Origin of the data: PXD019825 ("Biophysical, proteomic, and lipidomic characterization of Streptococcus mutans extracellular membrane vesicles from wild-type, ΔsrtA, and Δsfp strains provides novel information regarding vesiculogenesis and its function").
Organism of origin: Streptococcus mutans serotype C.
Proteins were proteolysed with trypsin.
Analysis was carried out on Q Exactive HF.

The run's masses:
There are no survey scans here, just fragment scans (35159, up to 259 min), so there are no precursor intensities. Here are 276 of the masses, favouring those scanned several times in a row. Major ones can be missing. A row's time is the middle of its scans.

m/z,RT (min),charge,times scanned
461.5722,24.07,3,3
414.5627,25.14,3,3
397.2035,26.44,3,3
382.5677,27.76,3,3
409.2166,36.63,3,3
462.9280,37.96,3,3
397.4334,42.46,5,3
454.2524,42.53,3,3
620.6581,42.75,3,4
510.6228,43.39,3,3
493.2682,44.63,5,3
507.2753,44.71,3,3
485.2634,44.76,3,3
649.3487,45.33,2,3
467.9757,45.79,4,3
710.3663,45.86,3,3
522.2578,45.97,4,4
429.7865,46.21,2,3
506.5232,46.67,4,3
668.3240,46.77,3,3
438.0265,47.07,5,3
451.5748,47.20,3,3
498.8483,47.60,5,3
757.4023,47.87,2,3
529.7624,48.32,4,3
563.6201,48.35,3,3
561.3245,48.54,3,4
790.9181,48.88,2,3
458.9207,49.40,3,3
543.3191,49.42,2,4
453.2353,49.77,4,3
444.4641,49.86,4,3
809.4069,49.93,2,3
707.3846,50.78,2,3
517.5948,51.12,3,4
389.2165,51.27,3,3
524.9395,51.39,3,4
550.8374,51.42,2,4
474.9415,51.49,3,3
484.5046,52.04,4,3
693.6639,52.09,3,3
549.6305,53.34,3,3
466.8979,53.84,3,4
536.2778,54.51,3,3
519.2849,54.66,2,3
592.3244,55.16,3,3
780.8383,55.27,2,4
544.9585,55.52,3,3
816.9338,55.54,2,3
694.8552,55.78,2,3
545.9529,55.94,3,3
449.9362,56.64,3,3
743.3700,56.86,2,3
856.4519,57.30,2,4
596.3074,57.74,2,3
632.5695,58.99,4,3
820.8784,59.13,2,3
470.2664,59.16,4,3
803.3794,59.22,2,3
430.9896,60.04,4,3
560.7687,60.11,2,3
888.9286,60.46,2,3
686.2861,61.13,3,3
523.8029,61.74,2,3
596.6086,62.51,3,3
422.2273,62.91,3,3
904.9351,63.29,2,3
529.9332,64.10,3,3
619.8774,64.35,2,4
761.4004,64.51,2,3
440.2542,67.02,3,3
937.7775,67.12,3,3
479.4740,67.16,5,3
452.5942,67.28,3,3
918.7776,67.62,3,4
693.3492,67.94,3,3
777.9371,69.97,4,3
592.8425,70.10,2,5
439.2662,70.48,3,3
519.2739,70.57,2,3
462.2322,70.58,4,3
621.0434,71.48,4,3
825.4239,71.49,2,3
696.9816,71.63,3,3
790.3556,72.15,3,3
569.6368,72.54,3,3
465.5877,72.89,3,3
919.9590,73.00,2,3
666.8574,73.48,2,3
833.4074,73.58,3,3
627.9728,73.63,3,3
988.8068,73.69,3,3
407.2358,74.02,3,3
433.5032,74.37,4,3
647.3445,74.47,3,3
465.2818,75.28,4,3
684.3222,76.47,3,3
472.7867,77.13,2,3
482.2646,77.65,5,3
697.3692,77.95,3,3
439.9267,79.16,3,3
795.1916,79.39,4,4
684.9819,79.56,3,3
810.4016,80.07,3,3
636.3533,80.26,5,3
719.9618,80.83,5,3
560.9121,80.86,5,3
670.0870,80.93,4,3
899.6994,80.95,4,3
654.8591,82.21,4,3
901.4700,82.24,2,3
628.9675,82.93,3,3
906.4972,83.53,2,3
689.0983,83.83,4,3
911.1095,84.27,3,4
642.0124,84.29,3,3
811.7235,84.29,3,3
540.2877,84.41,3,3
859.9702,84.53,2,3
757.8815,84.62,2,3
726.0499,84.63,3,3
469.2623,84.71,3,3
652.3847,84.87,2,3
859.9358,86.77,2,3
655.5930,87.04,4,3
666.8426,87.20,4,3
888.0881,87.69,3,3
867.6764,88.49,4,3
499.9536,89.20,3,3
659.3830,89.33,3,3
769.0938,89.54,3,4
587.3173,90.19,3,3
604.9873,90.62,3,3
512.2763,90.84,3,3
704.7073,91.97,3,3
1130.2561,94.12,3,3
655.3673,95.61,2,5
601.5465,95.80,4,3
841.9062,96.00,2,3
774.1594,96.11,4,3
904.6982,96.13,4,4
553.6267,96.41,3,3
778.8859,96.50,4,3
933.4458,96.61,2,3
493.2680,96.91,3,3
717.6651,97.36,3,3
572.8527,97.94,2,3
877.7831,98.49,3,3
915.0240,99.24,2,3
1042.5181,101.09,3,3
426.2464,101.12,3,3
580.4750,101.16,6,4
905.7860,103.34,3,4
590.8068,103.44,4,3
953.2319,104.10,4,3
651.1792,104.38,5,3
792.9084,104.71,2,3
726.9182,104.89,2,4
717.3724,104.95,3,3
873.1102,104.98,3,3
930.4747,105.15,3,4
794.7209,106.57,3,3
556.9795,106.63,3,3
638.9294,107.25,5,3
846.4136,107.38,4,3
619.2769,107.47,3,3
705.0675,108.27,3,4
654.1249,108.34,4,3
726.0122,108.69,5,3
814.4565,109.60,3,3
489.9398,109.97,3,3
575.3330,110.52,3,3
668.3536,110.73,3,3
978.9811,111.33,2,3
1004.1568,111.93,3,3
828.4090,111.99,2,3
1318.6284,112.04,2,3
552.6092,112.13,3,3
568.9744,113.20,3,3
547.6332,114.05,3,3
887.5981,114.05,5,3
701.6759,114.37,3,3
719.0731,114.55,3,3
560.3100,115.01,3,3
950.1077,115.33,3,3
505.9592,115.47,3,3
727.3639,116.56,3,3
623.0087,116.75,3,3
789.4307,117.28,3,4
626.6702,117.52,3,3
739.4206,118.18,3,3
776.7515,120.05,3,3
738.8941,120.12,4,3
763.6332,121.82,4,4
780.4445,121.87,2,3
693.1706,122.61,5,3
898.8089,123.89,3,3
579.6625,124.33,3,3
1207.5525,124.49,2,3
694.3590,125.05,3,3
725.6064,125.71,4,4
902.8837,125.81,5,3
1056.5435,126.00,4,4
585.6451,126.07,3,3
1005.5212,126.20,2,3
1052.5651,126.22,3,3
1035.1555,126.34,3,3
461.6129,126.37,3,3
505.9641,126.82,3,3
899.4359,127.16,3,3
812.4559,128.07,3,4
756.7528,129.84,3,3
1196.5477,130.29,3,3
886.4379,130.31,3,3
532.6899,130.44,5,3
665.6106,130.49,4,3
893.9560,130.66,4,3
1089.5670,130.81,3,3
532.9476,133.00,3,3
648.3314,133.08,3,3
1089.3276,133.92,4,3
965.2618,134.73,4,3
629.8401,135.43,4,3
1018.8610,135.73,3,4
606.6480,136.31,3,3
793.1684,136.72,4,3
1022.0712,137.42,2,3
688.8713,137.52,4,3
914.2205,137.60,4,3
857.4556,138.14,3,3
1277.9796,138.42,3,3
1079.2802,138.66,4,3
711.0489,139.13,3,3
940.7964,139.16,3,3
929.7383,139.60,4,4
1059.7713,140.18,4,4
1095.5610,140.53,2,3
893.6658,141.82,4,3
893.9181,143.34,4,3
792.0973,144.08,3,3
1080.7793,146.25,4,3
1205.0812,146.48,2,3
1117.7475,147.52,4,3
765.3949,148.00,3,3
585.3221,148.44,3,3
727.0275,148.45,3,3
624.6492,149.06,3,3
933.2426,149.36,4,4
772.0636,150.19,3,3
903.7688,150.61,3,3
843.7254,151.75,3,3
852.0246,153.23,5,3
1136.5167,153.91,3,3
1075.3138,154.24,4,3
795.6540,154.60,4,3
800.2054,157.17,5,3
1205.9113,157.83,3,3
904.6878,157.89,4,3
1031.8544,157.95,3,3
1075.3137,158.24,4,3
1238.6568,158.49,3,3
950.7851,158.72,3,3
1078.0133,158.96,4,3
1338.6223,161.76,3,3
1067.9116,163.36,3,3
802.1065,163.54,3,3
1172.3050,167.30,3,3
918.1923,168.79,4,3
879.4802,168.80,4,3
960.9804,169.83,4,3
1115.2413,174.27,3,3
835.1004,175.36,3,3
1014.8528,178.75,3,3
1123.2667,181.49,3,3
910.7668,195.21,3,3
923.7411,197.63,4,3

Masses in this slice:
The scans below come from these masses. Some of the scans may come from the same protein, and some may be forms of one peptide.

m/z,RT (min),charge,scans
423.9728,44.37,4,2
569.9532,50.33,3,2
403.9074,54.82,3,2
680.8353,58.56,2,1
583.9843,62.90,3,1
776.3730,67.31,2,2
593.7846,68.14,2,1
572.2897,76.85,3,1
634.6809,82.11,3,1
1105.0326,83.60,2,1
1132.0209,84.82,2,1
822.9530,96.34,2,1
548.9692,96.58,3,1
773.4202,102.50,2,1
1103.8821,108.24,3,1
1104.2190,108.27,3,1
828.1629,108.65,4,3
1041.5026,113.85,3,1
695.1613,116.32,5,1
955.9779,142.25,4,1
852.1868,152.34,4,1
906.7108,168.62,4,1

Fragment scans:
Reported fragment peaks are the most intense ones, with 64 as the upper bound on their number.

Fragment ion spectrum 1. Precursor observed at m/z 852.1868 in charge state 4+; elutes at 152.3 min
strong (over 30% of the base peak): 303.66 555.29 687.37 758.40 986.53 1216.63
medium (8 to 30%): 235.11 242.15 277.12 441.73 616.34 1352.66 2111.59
Sequence: IQAQNPFTISDETLFEILQTEDLAANNLQK at M+1 (confidence 60%)
Ions assigned: [(242.15, "b2"), (277.12, "FE internal"), (555.29, "b5"), (616.34, "y5"), (687.37, "y6"), (758.40, "y7"), (986.53, "y9"), (1216.63, "y11")]

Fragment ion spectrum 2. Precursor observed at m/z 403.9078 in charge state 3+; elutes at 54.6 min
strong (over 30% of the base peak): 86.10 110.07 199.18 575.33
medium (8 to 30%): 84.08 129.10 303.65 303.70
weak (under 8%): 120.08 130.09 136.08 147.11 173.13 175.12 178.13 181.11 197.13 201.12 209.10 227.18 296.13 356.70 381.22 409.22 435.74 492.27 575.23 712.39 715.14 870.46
Sequence: LLLSAHPVFGR (confidence 99%)
Ions assigned: [(86.10, "Imm-L/I"), (110.07, "Imm-H"), (120.08, "Imm-F"), (173.13, "LS-CO internal"), (175.12, "y1"), (181.11, "AH-CO internal"), (197.13, "PV internal"), (199.18, "a2"), (201.12, "LS internal"), (209.10, "AH internal"), (227.18, "b2"), (356.70, "y6++"), (409.22, "LSAH internal"), (435.74, "y8++"), (492.27, "y9++"), (575.33, "y5"), (712.39, "y6"), (870.46, "y8")]

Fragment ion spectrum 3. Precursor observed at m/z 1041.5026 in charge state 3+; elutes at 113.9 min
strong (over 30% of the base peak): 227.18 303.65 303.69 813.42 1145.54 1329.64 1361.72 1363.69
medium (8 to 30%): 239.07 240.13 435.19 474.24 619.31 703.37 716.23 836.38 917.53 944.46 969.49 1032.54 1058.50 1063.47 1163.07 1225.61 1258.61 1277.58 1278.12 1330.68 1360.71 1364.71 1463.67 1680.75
Sequence: ATFDLALKFDQEEGDIALSNMPEINANR (confidence 90%)
Ions assigned: [(435.19, "b4"), (474.24, "y4"), (619.31, "b6"), (813.42, "y7"), (944.46, "y8"), (1058.50, "y9"), (1145.54, "y10"), (1258.61, "y11"), (1329.64, "y12"), (1680.75, "b15")]

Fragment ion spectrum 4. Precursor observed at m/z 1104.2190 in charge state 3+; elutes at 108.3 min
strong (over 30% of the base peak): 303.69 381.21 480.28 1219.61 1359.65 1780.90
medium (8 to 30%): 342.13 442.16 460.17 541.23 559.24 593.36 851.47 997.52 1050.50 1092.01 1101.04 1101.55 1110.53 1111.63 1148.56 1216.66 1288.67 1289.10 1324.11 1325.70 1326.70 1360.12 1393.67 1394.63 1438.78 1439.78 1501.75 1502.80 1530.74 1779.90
Sequence: DATDGVQSVHVAVNHPDEIN(+0.98)TLFDAAIVYAK (confidence 85%)
Ions assigned: [(342.13, "PDE internal"), (381.21, "y3"), (442.16, "b5-H2O"), (460.17, "b5"), (480.28, "y4"), (541.23, "b6-H2O"), (559.24, "b6"), (593.36, "y5"), (997.52, "y9"), (1050.50, "b20++"), (1092.01, "b21-H2O++"), (1101.55, "y20++"), (1148.56, "b22-H2O++"), (1219.61, "y22++"), (1324.11, "b25++"), (1326.70, "y12"), (1359.65, "b26++"), (1393.67, "b14"), (1439.78, "y13"), (1530.74, "b15"), (1780.90, "y16")]

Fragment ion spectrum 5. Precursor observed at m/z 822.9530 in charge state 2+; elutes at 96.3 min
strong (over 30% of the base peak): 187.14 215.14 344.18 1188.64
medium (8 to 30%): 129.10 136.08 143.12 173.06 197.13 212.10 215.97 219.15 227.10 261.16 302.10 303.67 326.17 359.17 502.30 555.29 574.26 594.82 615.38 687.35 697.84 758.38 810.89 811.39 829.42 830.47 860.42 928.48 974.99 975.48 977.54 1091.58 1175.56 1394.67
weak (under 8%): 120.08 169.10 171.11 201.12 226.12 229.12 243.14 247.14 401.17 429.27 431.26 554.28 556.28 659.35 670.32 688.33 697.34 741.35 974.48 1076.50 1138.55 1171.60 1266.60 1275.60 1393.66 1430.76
Sequence: TIEIPNFSQLAAVNK (confidence 99%)
Ions assigned: [(120.08, "Imm-F"), (129.10, "y1-H2O"), (143.12, "AV-CO internal"), (171.11, "AV internal"), (187.14, "a2"), (197.13, "b2-H2O"), (212.10, "PN internal"), (215.14, "b2"), (243.14, "IE internal"), (261.16, "y2"), (326.17, "b3-H2O"), (344.18, "b3"), (359.17, "PNF internal"), (431.26, "y4"), (502.30, "y5"), (574.26, "PNFSQ internal"), (594.82, "y11++"), (615.38, "y6"), (687.35, "PNFSQL internal"), (830.47, "y8"), (977.54, "y9"), (1091.58, "y10"), (1171.60, "y11-NH3"), (1188.64, "y11"), (1430.76, "y13")]

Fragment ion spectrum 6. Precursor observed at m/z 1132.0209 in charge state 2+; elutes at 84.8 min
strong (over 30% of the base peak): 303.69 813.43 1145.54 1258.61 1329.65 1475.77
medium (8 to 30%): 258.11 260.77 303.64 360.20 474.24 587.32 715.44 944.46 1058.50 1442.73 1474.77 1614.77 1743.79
Compared with scan 3, the neutral mass is about 859.46 Da lighter. Recurring here: scan 3's y4, y8, y9, y10, y11 and y12.
Sequence: FDQEEGDIALSNMPEINANR (confidence 99%)
Ions assigned: [(258.11, "QE internal"), (360.20, "y3"), (474.24, "y4"), (587.32, "y5"), (944.46, "y8"), (1058.50, "y9"), (1145.54, "y10"), (1258.61, "y11"), (1329.65, "y12"), (1442.73, "y13"), (1614.77, "y15")]

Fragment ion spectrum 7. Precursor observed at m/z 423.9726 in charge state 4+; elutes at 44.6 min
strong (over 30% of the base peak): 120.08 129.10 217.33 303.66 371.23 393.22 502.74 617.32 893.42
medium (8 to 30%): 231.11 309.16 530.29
Sequence: KEIISTQFESHFAR (confidence 90%)
Ions assigned: [(120.08, "Imm-F"), (309.16, "y5++"), (371.23, "b3"), (393.22, "y3"), (502.74, "y8-NH3++"), (530.29, "y4"), (617.32, "y5"), (893.42, "y7")]

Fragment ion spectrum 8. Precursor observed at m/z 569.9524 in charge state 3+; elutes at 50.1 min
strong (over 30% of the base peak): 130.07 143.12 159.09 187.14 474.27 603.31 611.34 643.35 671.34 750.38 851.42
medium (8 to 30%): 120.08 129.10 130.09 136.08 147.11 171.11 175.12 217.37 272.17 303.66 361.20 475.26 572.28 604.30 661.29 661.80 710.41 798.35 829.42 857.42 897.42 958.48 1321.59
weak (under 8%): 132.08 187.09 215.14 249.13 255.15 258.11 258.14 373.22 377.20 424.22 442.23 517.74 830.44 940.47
Sequence: RQETGVWTFETTPR (confidence 99%)
Ions assigned: [(120.08, "Imm-F"), (159.09, "Imm-W"), (175.12, "y1"), (249.13, "b4-H2O++"), (255.15, "y2-NH3"), (258.14, "TGV internal"), (272.17, "y2"), (373.22, "y3"), (474.27, "y4"), (572.28, "b5"), (603.31, "y5"), (643.35, "a6"), (671.34, "b6"), (750.38, "y6"), (851.42, "y7"), (857.42, "b7"), (940.47, "b8-H2O"), (958.48, "b8")]

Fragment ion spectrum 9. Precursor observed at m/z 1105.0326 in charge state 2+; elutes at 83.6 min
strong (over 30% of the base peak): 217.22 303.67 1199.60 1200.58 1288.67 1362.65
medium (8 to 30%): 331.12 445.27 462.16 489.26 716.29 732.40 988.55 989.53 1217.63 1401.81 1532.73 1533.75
Sequence: ITDNMTGIYPSYYTVENVK at M+1 (confidence 55%)
Ions assigned: [(331.12, "TDN internal"), (462.16, "TDNM internal"), (489.26, "y4"), (716.29, "b7-NH3"), (1199.60, "y10"), (1362.65, "y11"), (1532.73, "y13")]

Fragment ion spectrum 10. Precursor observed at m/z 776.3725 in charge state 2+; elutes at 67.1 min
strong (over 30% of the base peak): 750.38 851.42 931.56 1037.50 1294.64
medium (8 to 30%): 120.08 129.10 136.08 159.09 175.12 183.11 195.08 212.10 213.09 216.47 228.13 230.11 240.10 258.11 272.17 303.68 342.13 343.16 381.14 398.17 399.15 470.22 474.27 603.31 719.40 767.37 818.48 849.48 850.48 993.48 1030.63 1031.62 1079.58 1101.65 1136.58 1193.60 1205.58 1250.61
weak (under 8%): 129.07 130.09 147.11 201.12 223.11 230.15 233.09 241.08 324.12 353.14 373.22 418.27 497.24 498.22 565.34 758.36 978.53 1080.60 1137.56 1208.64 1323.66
Relative to scan 8, this peptide measures about 156.10 Da lighter. Recurring here: that scan's y1, y2, y3, y4, y5, y6 and y7.
Sequence: QETGVWTFETTPR (confidence 99%)
Ions assigned: [(120.08, "Imm-F"), (159.09, "Imm-W"), (175.12, "y1"), (230.11, "a2"), (240.10, "b2-H2O"), (241.08, "b2-NH3"), (258.11, "b2"), (272.17, "y2"), (342.13, "b3-NH3"), (373.22, "y3"), (398.17, "b4-H2O"), (399.15, "b4-NH3"), (474.27, "y4"), (497.24, "b5-H2O"), (498.22, "b5-NH3"), (603.31, "y5"), (750.38, "y6"), (767.37, "precursor-H2O++"), (851.42, "y7"), (1037.50, "y8"), (1136.58, "y9"), (1193.60, "y10"), (1294.64, "y11")]

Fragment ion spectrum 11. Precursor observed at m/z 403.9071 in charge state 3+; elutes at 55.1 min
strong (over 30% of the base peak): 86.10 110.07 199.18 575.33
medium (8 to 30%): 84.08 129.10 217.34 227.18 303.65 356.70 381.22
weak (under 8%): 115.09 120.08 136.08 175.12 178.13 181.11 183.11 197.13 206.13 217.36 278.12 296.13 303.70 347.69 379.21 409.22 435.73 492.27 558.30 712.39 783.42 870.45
The same precursor as scan 2. Recurring here: that scan's b2, y1, y5, y6, y6++, y8, y8++ and y9++.
Sequence: LLLSAHPVFGR (confidence 99%)
Ions assigned: [(86.10, "Imm-L/I"), (110.07, "Imm-H"), (120.08, "Imm-F"), (175.12, "y1"), (197.13, "PV internal"), (199.18, "a2"), (227.18, "b2"), (278.12, "SAH-H2O internal"), (296.13, "SAH internal"), (356.70, "y6++"), (379.21, "y3"), (409.22, "LSAH internal"), (435.73, "y8++"), (492.27, "y9++"), (558.30, "y5-NH3"), (575.33, "y5"), (712.39, "y6"), (783.42, "y7"), (870.45, "y8")]

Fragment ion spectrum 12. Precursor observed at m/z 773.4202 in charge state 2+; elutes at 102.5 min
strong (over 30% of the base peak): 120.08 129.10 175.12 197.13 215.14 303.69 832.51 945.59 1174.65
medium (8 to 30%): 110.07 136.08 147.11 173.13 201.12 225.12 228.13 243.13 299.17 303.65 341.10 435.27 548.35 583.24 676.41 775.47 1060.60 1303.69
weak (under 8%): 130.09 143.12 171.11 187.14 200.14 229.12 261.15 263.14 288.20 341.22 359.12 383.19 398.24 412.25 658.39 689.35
Sequence: ELENDLGVQLFIR (confidence 99%)
Ions assigned: [(120.08, "Imm-F"), (143.12, "LG-CO internal"), (171.11, "LG internal"), (175.12, "y1"), (200.14, "VQ-CO internal"), (201.12, "DL-CO internal"), (215.14, "a2"), (225.12, "b2-H2O"), (228.13, "VQ internal"), (229.12, "DL internal"), (243.13, "b2"), (288.20, "y2"), (341.10, "END-H2O internal"), (359.12, "END internal"), (435.27, "y3"), (548.35, "y4"), (583.24, "b5-H2O"), (676.41, "y5"), (775.47, "y6"), (832.51, "y7"), (945.59, "y8"), (1060.60, "y9"), (1174.65, "y10"), (1303.69, "y11")]

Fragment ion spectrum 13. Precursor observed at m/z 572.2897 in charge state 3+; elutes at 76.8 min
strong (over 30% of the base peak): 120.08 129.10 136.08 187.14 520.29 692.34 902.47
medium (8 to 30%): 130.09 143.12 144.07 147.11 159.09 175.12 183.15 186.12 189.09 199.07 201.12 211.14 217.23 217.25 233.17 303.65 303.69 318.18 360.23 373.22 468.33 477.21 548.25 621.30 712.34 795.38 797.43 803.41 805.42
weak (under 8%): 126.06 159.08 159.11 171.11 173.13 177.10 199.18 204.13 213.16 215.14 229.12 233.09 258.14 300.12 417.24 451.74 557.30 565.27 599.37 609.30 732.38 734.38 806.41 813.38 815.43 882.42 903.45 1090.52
Sequence: QHDLAFTPLGDFPTR (confidence 99%)
Ions assigned: [(120.08, "Imm-F"), (175.12, "y1"), (373.22, "y3"), (451.74, "y8++"), (477.21, "b4-NH3"), (520.29, "y4"), (548.25, "b5-NH3"), (565.27, "b5"), (692.34, "y6"), (712.34, "b6"), (795.38, "b7-H2O"), (805.42, "y7"), (813.38, "b7"), (902.47, "y8")]

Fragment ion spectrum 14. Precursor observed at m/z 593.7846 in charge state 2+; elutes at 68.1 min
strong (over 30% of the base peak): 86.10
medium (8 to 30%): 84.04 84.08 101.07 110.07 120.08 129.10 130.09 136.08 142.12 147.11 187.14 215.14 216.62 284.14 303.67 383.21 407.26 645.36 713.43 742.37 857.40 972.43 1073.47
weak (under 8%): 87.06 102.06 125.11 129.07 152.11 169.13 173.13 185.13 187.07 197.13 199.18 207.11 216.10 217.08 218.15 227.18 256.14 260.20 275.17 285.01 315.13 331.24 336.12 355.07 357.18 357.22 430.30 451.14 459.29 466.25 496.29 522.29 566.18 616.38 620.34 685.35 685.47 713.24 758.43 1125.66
Sequence: LTDDGYDFLK (confidence 99%)
Ions assigned: [(84.08, "Imm-K-NH3"), (86.10, "Imm-L/I"), (120.08, "Imm-F"), (129.10, "y1-H2O"), (130.09, "y1-NH3"), (136.08, "Imm-Y"), (147.11, "y1"), (187.14, "a2"), (197.13, "b2-H2O"), (215.14, "b2"), (217.08, "TD internal"), (260.20, "y2"), (336.12, "DGY internal"), (407.26, "y3"), (451.14, "DDGY internal"), (522.29, "y4"), (685.35, "y5"), (742.37, "y6"), (857.40, "y7"), (972.43, "y8"), (1073.47, "y9")]
Probably mixed in: TNKYIDETTPWVLAK/3 at m/z 593.65, with b2 216.10, y2 218.15, y3 331.24, y4 430.30, y5 616.38, b5 620.34, y6 713.43

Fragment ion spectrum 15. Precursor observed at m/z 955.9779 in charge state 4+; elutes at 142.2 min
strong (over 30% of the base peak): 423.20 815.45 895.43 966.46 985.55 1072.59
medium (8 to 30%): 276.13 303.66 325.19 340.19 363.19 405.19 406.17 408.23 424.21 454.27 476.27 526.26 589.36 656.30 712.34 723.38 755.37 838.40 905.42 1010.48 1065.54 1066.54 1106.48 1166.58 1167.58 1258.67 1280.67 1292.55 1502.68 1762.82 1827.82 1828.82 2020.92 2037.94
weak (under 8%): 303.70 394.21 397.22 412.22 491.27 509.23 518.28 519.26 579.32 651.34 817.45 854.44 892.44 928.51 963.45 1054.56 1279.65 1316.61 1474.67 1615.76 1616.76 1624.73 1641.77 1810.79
Sequence: QFFIGEYEDQDRLWPIPLNSNWSGLPEILSEK (confidence 90%)
Ions assigned: [(276.13, "b2"), (325.19, "PLN internal"), (340.19, "LPE internal"), (363.19, "y3"), (397.22, "LWP internal"), (405.19, "b3-H2O"), (406.17, "b3-NH3"), (408.23, "y7++"), (412.22, "PLNS internal"), (423.20, "b3"), (476.27, "y4"), (518.28, "b4-H2O"), (519.26, "b4-NH3"), (526.26, "PLNSN internal"), (589.36, "y5"), (712.34, "PLNSNW internal"), (815.45, "y7"), (905.42, "b14-H2O++"), (985.55, "y9"), (1010.48, "b16-H2O++"), (1054.56, "y10-H2O"), (1072.59, "y10"), (1258.67, "y11"), (1616.76, "b27++"), (1624.73, "b13-NH3"), (1641.77, "b13"), (1810.79, "b14-NH3"), (1827.82, "b14"), (1828.82, "b14 M+1"), (2020.92, "b16-NH3"), (2037.94, "b16")]

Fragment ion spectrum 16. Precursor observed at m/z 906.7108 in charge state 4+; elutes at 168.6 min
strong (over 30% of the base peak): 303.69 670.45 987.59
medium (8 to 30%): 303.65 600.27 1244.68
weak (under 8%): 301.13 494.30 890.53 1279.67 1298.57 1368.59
Sequence: DLWNALSTASGKDVASFMDAWLEQPGYPLVTLK (confidence 60%)
Ions assigned: [(301.13, "WN internal"), (494.30, "y9++"), (600.27, "b5"), (670.45, "y6"), (890.53, "y8"), (987.59, "y9"), (1244.68, "y11")]

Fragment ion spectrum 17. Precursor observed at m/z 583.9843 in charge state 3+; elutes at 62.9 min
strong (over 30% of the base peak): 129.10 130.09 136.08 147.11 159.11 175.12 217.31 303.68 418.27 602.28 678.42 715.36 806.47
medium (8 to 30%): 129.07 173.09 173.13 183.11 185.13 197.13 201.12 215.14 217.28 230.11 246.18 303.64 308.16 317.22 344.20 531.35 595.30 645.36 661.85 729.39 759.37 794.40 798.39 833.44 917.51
Sequence: KQETDITQQFITAVK (confidence 99%)
Ions assigned: [(129.10, "y1-H2O"), (130.09, "y1-NH3"), (147.11, "y1"), (159.11, "y3++"), (173.09, "TA internal"), (197.13, "IT-H2O internal"), (201.12, "y4-NH3++"), (215.14, "IT internal"), (230.11, "TQ internal"), (246.18, "y2"), (317.22, "y3"), (418.27, "y4"), (531.35, "y5"), (602.28, "b5"), (678.42, "y6"), (715.36, "b6"), (806.47, "y7"), (917.51, "y8-NH3")]

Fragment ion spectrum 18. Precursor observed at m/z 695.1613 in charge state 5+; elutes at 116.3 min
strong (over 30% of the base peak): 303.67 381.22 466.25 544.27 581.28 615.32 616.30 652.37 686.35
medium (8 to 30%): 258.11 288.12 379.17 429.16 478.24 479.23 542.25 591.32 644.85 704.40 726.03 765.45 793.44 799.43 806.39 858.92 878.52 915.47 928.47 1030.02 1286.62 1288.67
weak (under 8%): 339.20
Sequence: DIPGSHVLIKDNLNPSDEIKTDAAELAAYFSK (confidence 60%)
Ions assigned: [(258.11, "DAA internal"), (288.12, "TDA internal"), (379.17, "PGSH internal"), (381.22, "y3"), (429.16, "PSDE internal"), (478.24, "PGSHV internal"), (542.25, "PSDEI internal"), (544.27, "y4"), (591.32, "PGSHVL internal"), (615.32, "y5"), (686.35, "y6"), (799.43, "y7"), (928.47, "y8"), (1286.62, "y12")]

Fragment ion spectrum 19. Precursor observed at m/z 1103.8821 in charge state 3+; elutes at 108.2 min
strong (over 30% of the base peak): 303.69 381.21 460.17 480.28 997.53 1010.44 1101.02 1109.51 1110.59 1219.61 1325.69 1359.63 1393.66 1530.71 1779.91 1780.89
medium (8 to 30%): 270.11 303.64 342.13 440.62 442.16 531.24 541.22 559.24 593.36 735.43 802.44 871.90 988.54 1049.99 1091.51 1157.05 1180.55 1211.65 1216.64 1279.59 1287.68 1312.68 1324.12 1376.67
Relative to scan 4, this peptide measures about 1.01 Da lighter. The peaks in common include that scan's b5, b6, b14, y3, y4, y5 and y9. Moved by the same mass, divided by the ion's charge: scan 4's b20++ to 1049.99, y12 to 1325.69, y16 to 1779.91.
Sequence: DATDGVQSVHVAVNHPDEINTLFDAAIVYAK (confidence 99%)
Ions assigned: [(270.11, "b3-H2O"), (342.13, "PDE internal"), (381.21, "y3"), (442.16, "b5-H2O"), (460.17, "b5"), (480.28, "y4"), (541.22, "b6-H2O"), (559.24, "b6"), (593.36, "y5"), (735.43, "y7"), (871.90, "b17++"), (997.53, "y9"), (1010.44, "b10"), (1049.99, "b20++"), (1091.51, "b11-H2O"), (1109.51, "b11"), (1110.59, "y10"), (1157.05, "b22++"), (1180.55, "b12"), (1211.65, "y11"), (1279.59, "b24-NH3++"), (1325.69, "y12"), (1393.66, "b14"), (1530.71, "b15"), (1779.91, "y16")]

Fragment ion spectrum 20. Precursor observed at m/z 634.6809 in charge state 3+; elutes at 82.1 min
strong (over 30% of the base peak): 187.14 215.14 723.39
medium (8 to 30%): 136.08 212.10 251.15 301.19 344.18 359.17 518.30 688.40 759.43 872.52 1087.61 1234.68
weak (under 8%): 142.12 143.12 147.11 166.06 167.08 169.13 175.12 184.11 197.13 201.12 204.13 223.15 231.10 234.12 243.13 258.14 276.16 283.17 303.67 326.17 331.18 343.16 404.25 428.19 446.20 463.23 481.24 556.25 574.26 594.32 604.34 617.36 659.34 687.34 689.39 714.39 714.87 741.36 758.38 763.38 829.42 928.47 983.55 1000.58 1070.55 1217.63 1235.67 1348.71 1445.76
Relative to scan 5, this peptide measures about 257.13 Da heavier. Shared peaks include that scan's b2 and b3. Shifted by that mass: scan 5's y2 to 518.30 (y4 here), y4 to 688.40 (y6 here), y5 to 759.43 (y7 here), y6 to 872.52 (y8 here), y8 to 1087.61 (y10 here).
Sequence: TIEIPNFSQLAAVNKEK (confidence 99%)
Ions assigned: [(147.11, "y1"), (184.11, "PN-CO internal"), (187.14, "a2"), (197.13, "b2-H2O"), (212.10, "PN internal"), (215.14, "b2"), (243.13, "IE internal"), (258.14, "y2-H2O"), (276.16, "y2"), (326.17, "b3-H2O"), (344.18, "b3"), (359.17, "PNF internal"), (404.25, "y3"), (446.20, "PNFS internal"), (518.30, "y4"), (617.36, "y5"), (687.34, "PNFSQL internal"), (688.40, "y6"), (714.39, "y13-H2O++"), (714.87, "y13-NH3++"), (723.39, "y13++"), (759.43, "y7"), (872.52, "y8"), (983.55, "y9-NH3"), (1000.58, "y9"), (1087.61, "y10"), (1234.68, "y11"), (1348.71, "y12"), (1445.76, "y13")]

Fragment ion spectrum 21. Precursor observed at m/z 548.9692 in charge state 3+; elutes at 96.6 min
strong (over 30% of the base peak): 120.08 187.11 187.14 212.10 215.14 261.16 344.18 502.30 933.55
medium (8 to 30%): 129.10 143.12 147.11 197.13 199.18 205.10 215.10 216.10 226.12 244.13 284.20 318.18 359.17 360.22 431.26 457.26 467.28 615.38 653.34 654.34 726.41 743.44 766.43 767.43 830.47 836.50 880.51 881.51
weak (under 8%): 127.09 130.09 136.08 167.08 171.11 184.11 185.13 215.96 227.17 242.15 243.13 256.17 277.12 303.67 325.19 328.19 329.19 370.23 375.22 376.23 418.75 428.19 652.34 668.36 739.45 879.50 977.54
The same neutral mass as scan 5, in a different charge state and at about the same time. Shared peaks include that scan's b2, b3, y2, y4, y5, y6, y8 and y9.
Sequence: TIEIPNFSQLAAVNK (confidence 99%)
Ions assigned: [(120.08, "Imm-F"), (129.10, "y1-H2O"), (130.09, "y1-NH3"), (143.12, "AV-CO internal"), (147.11, "y1"), (171.11, "AV internal"), (184.11, "PN-CO internal"), (185.13, "LA internal"), (187.14, "a2"), (197.13, "b2-H2O"), (212.10, "PN internal"), (215.14, "b2"), (242.15, "QL internal"), (243.13, "IE internal"), (244.13, "y2-NH3"), (256.17, "LAA internal"), (261.16, "y2"), (325.19, "IPN internal"), (344.18, "b3"), (359.17, "PNF internal"), (360.22, "y3"), (431.26, "y4"), (457.26, "b4"), (502.30, "y5"), (615.38, "y6"), (668.36, "b6"), (726.41, "y7-NH3"), (743.44, "y7"), (830.47, "y8"), (977.54, "y9")]
Probably mixed in: FGLIGLLPPHIQTLK/3 at m/z 549.67, with b2 205.10, b3 318.18, y6 739.45, y7 836.50, y8 933.55

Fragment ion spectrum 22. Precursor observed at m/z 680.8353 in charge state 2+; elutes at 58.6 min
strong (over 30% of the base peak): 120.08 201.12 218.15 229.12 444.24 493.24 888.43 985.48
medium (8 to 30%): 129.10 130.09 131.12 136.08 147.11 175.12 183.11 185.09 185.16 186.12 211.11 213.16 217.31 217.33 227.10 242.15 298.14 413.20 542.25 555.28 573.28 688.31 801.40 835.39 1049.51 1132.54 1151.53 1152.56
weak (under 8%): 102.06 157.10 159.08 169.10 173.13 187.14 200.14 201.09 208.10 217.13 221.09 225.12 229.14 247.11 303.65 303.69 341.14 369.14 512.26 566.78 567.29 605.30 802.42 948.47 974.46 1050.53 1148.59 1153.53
Sequence: EVFPSIDEPEAK (confidence 99%)
Ions assigned: [(102.06, "a1"), (120.08, "Imm-F"), (129.10, "y1-H2O"), (130.09, "y1-NH3"), (147.11, "y1"), (157.10, "PS-CO internal"), (185.09, "PS internal"), (200.14, "y2-H2O"), (201.12, "a2"), (211.11, "b2-H2O"), (218.15, "y2"), (227.10, "EP internal"), (229.12, "b2"), (298.14, "PEA internal"), (413.20, "PSID internal"), (444.24, "y4"), (493.24, "y9++"), (542.25, "PSIDE internal"), (555.28, "y5-H2O"), (566.78, "y10++"), (573.28, "y5"), (688.31, "y6"), (801.40, "y7"), (888.43, "y8"), (985.48, "y9"), (1132.54, "y10")]

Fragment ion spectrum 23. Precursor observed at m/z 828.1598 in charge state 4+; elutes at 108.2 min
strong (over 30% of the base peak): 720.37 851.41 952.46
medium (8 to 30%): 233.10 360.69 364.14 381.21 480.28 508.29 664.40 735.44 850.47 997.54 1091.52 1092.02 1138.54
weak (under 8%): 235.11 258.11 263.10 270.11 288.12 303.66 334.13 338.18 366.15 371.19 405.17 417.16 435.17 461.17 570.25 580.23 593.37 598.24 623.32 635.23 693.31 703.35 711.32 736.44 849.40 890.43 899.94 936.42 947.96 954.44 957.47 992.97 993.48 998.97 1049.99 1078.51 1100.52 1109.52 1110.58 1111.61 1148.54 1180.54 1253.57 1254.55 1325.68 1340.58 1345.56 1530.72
Same neutral mass as scan 19, at another charge and at about the same time. Shared peaks include scan 19's b11, b12, b15, b20++, y3, y4, y5 and y9.
Sequence: DATDGVQSVHVAVNHPDEINTLFDAAIVYAK (confidence 90%)
Ions assigned: [(258.11, "DAA internal"), (270.11, "b3-H2O"), (288.12, "b3"), (371.19, "DAAI internal"), (381.21, "y3"), (405.17, "FDAA internal"), (480.28, "y4"), (593.37, "y5"), (664.40, "y6"), (735.44, "y7"), (850.47, "y8"), (936.42, "b18++"), (992.97, "b19++"), (997.54, "y9"), (1049.99, "b20++"), (1091.52, "b11-H2O"), (1092.02, "b21-NH3++"), (1100.52, "b21++"), (1109.52, "b11"), (1148.54, "b22-NH3++"), (1180.54, "b12"), (1530.72, "b15")]

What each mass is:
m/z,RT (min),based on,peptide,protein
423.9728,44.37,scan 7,KEIISTQFESHFAR,pepN
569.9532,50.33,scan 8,RQETGVWTFETTPR,pepN
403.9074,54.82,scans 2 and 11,LLLSAHPVFGR,rqcH
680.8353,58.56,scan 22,EVFPSIDEPEAK,pepN
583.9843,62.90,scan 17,KQETDITQQFITAVK,LysR family transcriptional regulator (A0AAX1K4E1)
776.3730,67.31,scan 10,QETGVWTFETTPR,pepN
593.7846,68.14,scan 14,LTDDGYDFLK,LysR family transcriptional regulator (A0AAX1K4E1)
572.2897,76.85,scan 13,QHDLAFTPLGDFPTR,LysR family transcriptional regulator (A0AAX1K4E1)
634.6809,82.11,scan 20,TIEIPNFSQLAAVNKEK,pepN
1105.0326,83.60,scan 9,ITDNMTGIYPSYYTVENVK at M+1 (uncertain),"pepN, if the peptide is right"
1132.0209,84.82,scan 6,FDQEEGDIALSNMPEINANR,pepN
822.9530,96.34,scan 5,TIEIPNFSQLAAVNK,pepN
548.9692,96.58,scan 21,TIEIPNFSQLAAVNK,pepN
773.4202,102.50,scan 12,ELENDLGVQLFIR,LysR family transcriptional regulator (A0AAX1K4E1)
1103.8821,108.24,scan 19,DATDGVQSVHVAVNHPDEINTLFDAAIVYAK,pepN
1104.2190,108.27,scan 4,DATDGVQSVHVAVNHPDEIN(+0.98)TLFDAAIVYAK,pepN
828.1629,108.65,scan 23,DATDGVQSVHVAVNHPDEINTLFDAAIVYAK,pepN
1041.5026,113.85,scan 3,ATFDLALKFDQEEGDIALSNMPEINANR,pepN
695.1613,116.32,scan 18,DIPGSHVLIKDNLNPSDEIKTDAAELAAYFSK (uncertain),"rqcH, if the peptide is right"
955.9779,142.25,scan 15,QFFIGEYEDQDRLWPIPLNSNWSGLPEILSEK,pepN
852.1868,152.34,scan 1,IQAQNPFTISDETLFEILQTEDLAANNLQK at M+1 (uncertain),"rqcH, if the peptide is right"
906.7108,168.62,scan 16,DLWNALSTASGKDVASFMDAWLEQPGYPLVTLK (uncertain),"pepN, if the peptide is right"

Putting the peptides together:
- Scans 3, 4, 5, 6, 7, 8, 10, 15, 19, 20, 21, 22 and 23: 10 peptides of Aminopeptidase (pepN, Q8DU26). These scans cover residues 113-180, 351-381 and 462-510 of its 849 residues. Scans 9 and 16 may belong here too.
- Scans 12, 13, 14 and 17: 4 peptides of LysR family transcriptional regulator (IGS65_003545, A0AAX1K4E1). These scans cover residues 38-50, 57-66, 158-172 and 277-291 of its 303 residues.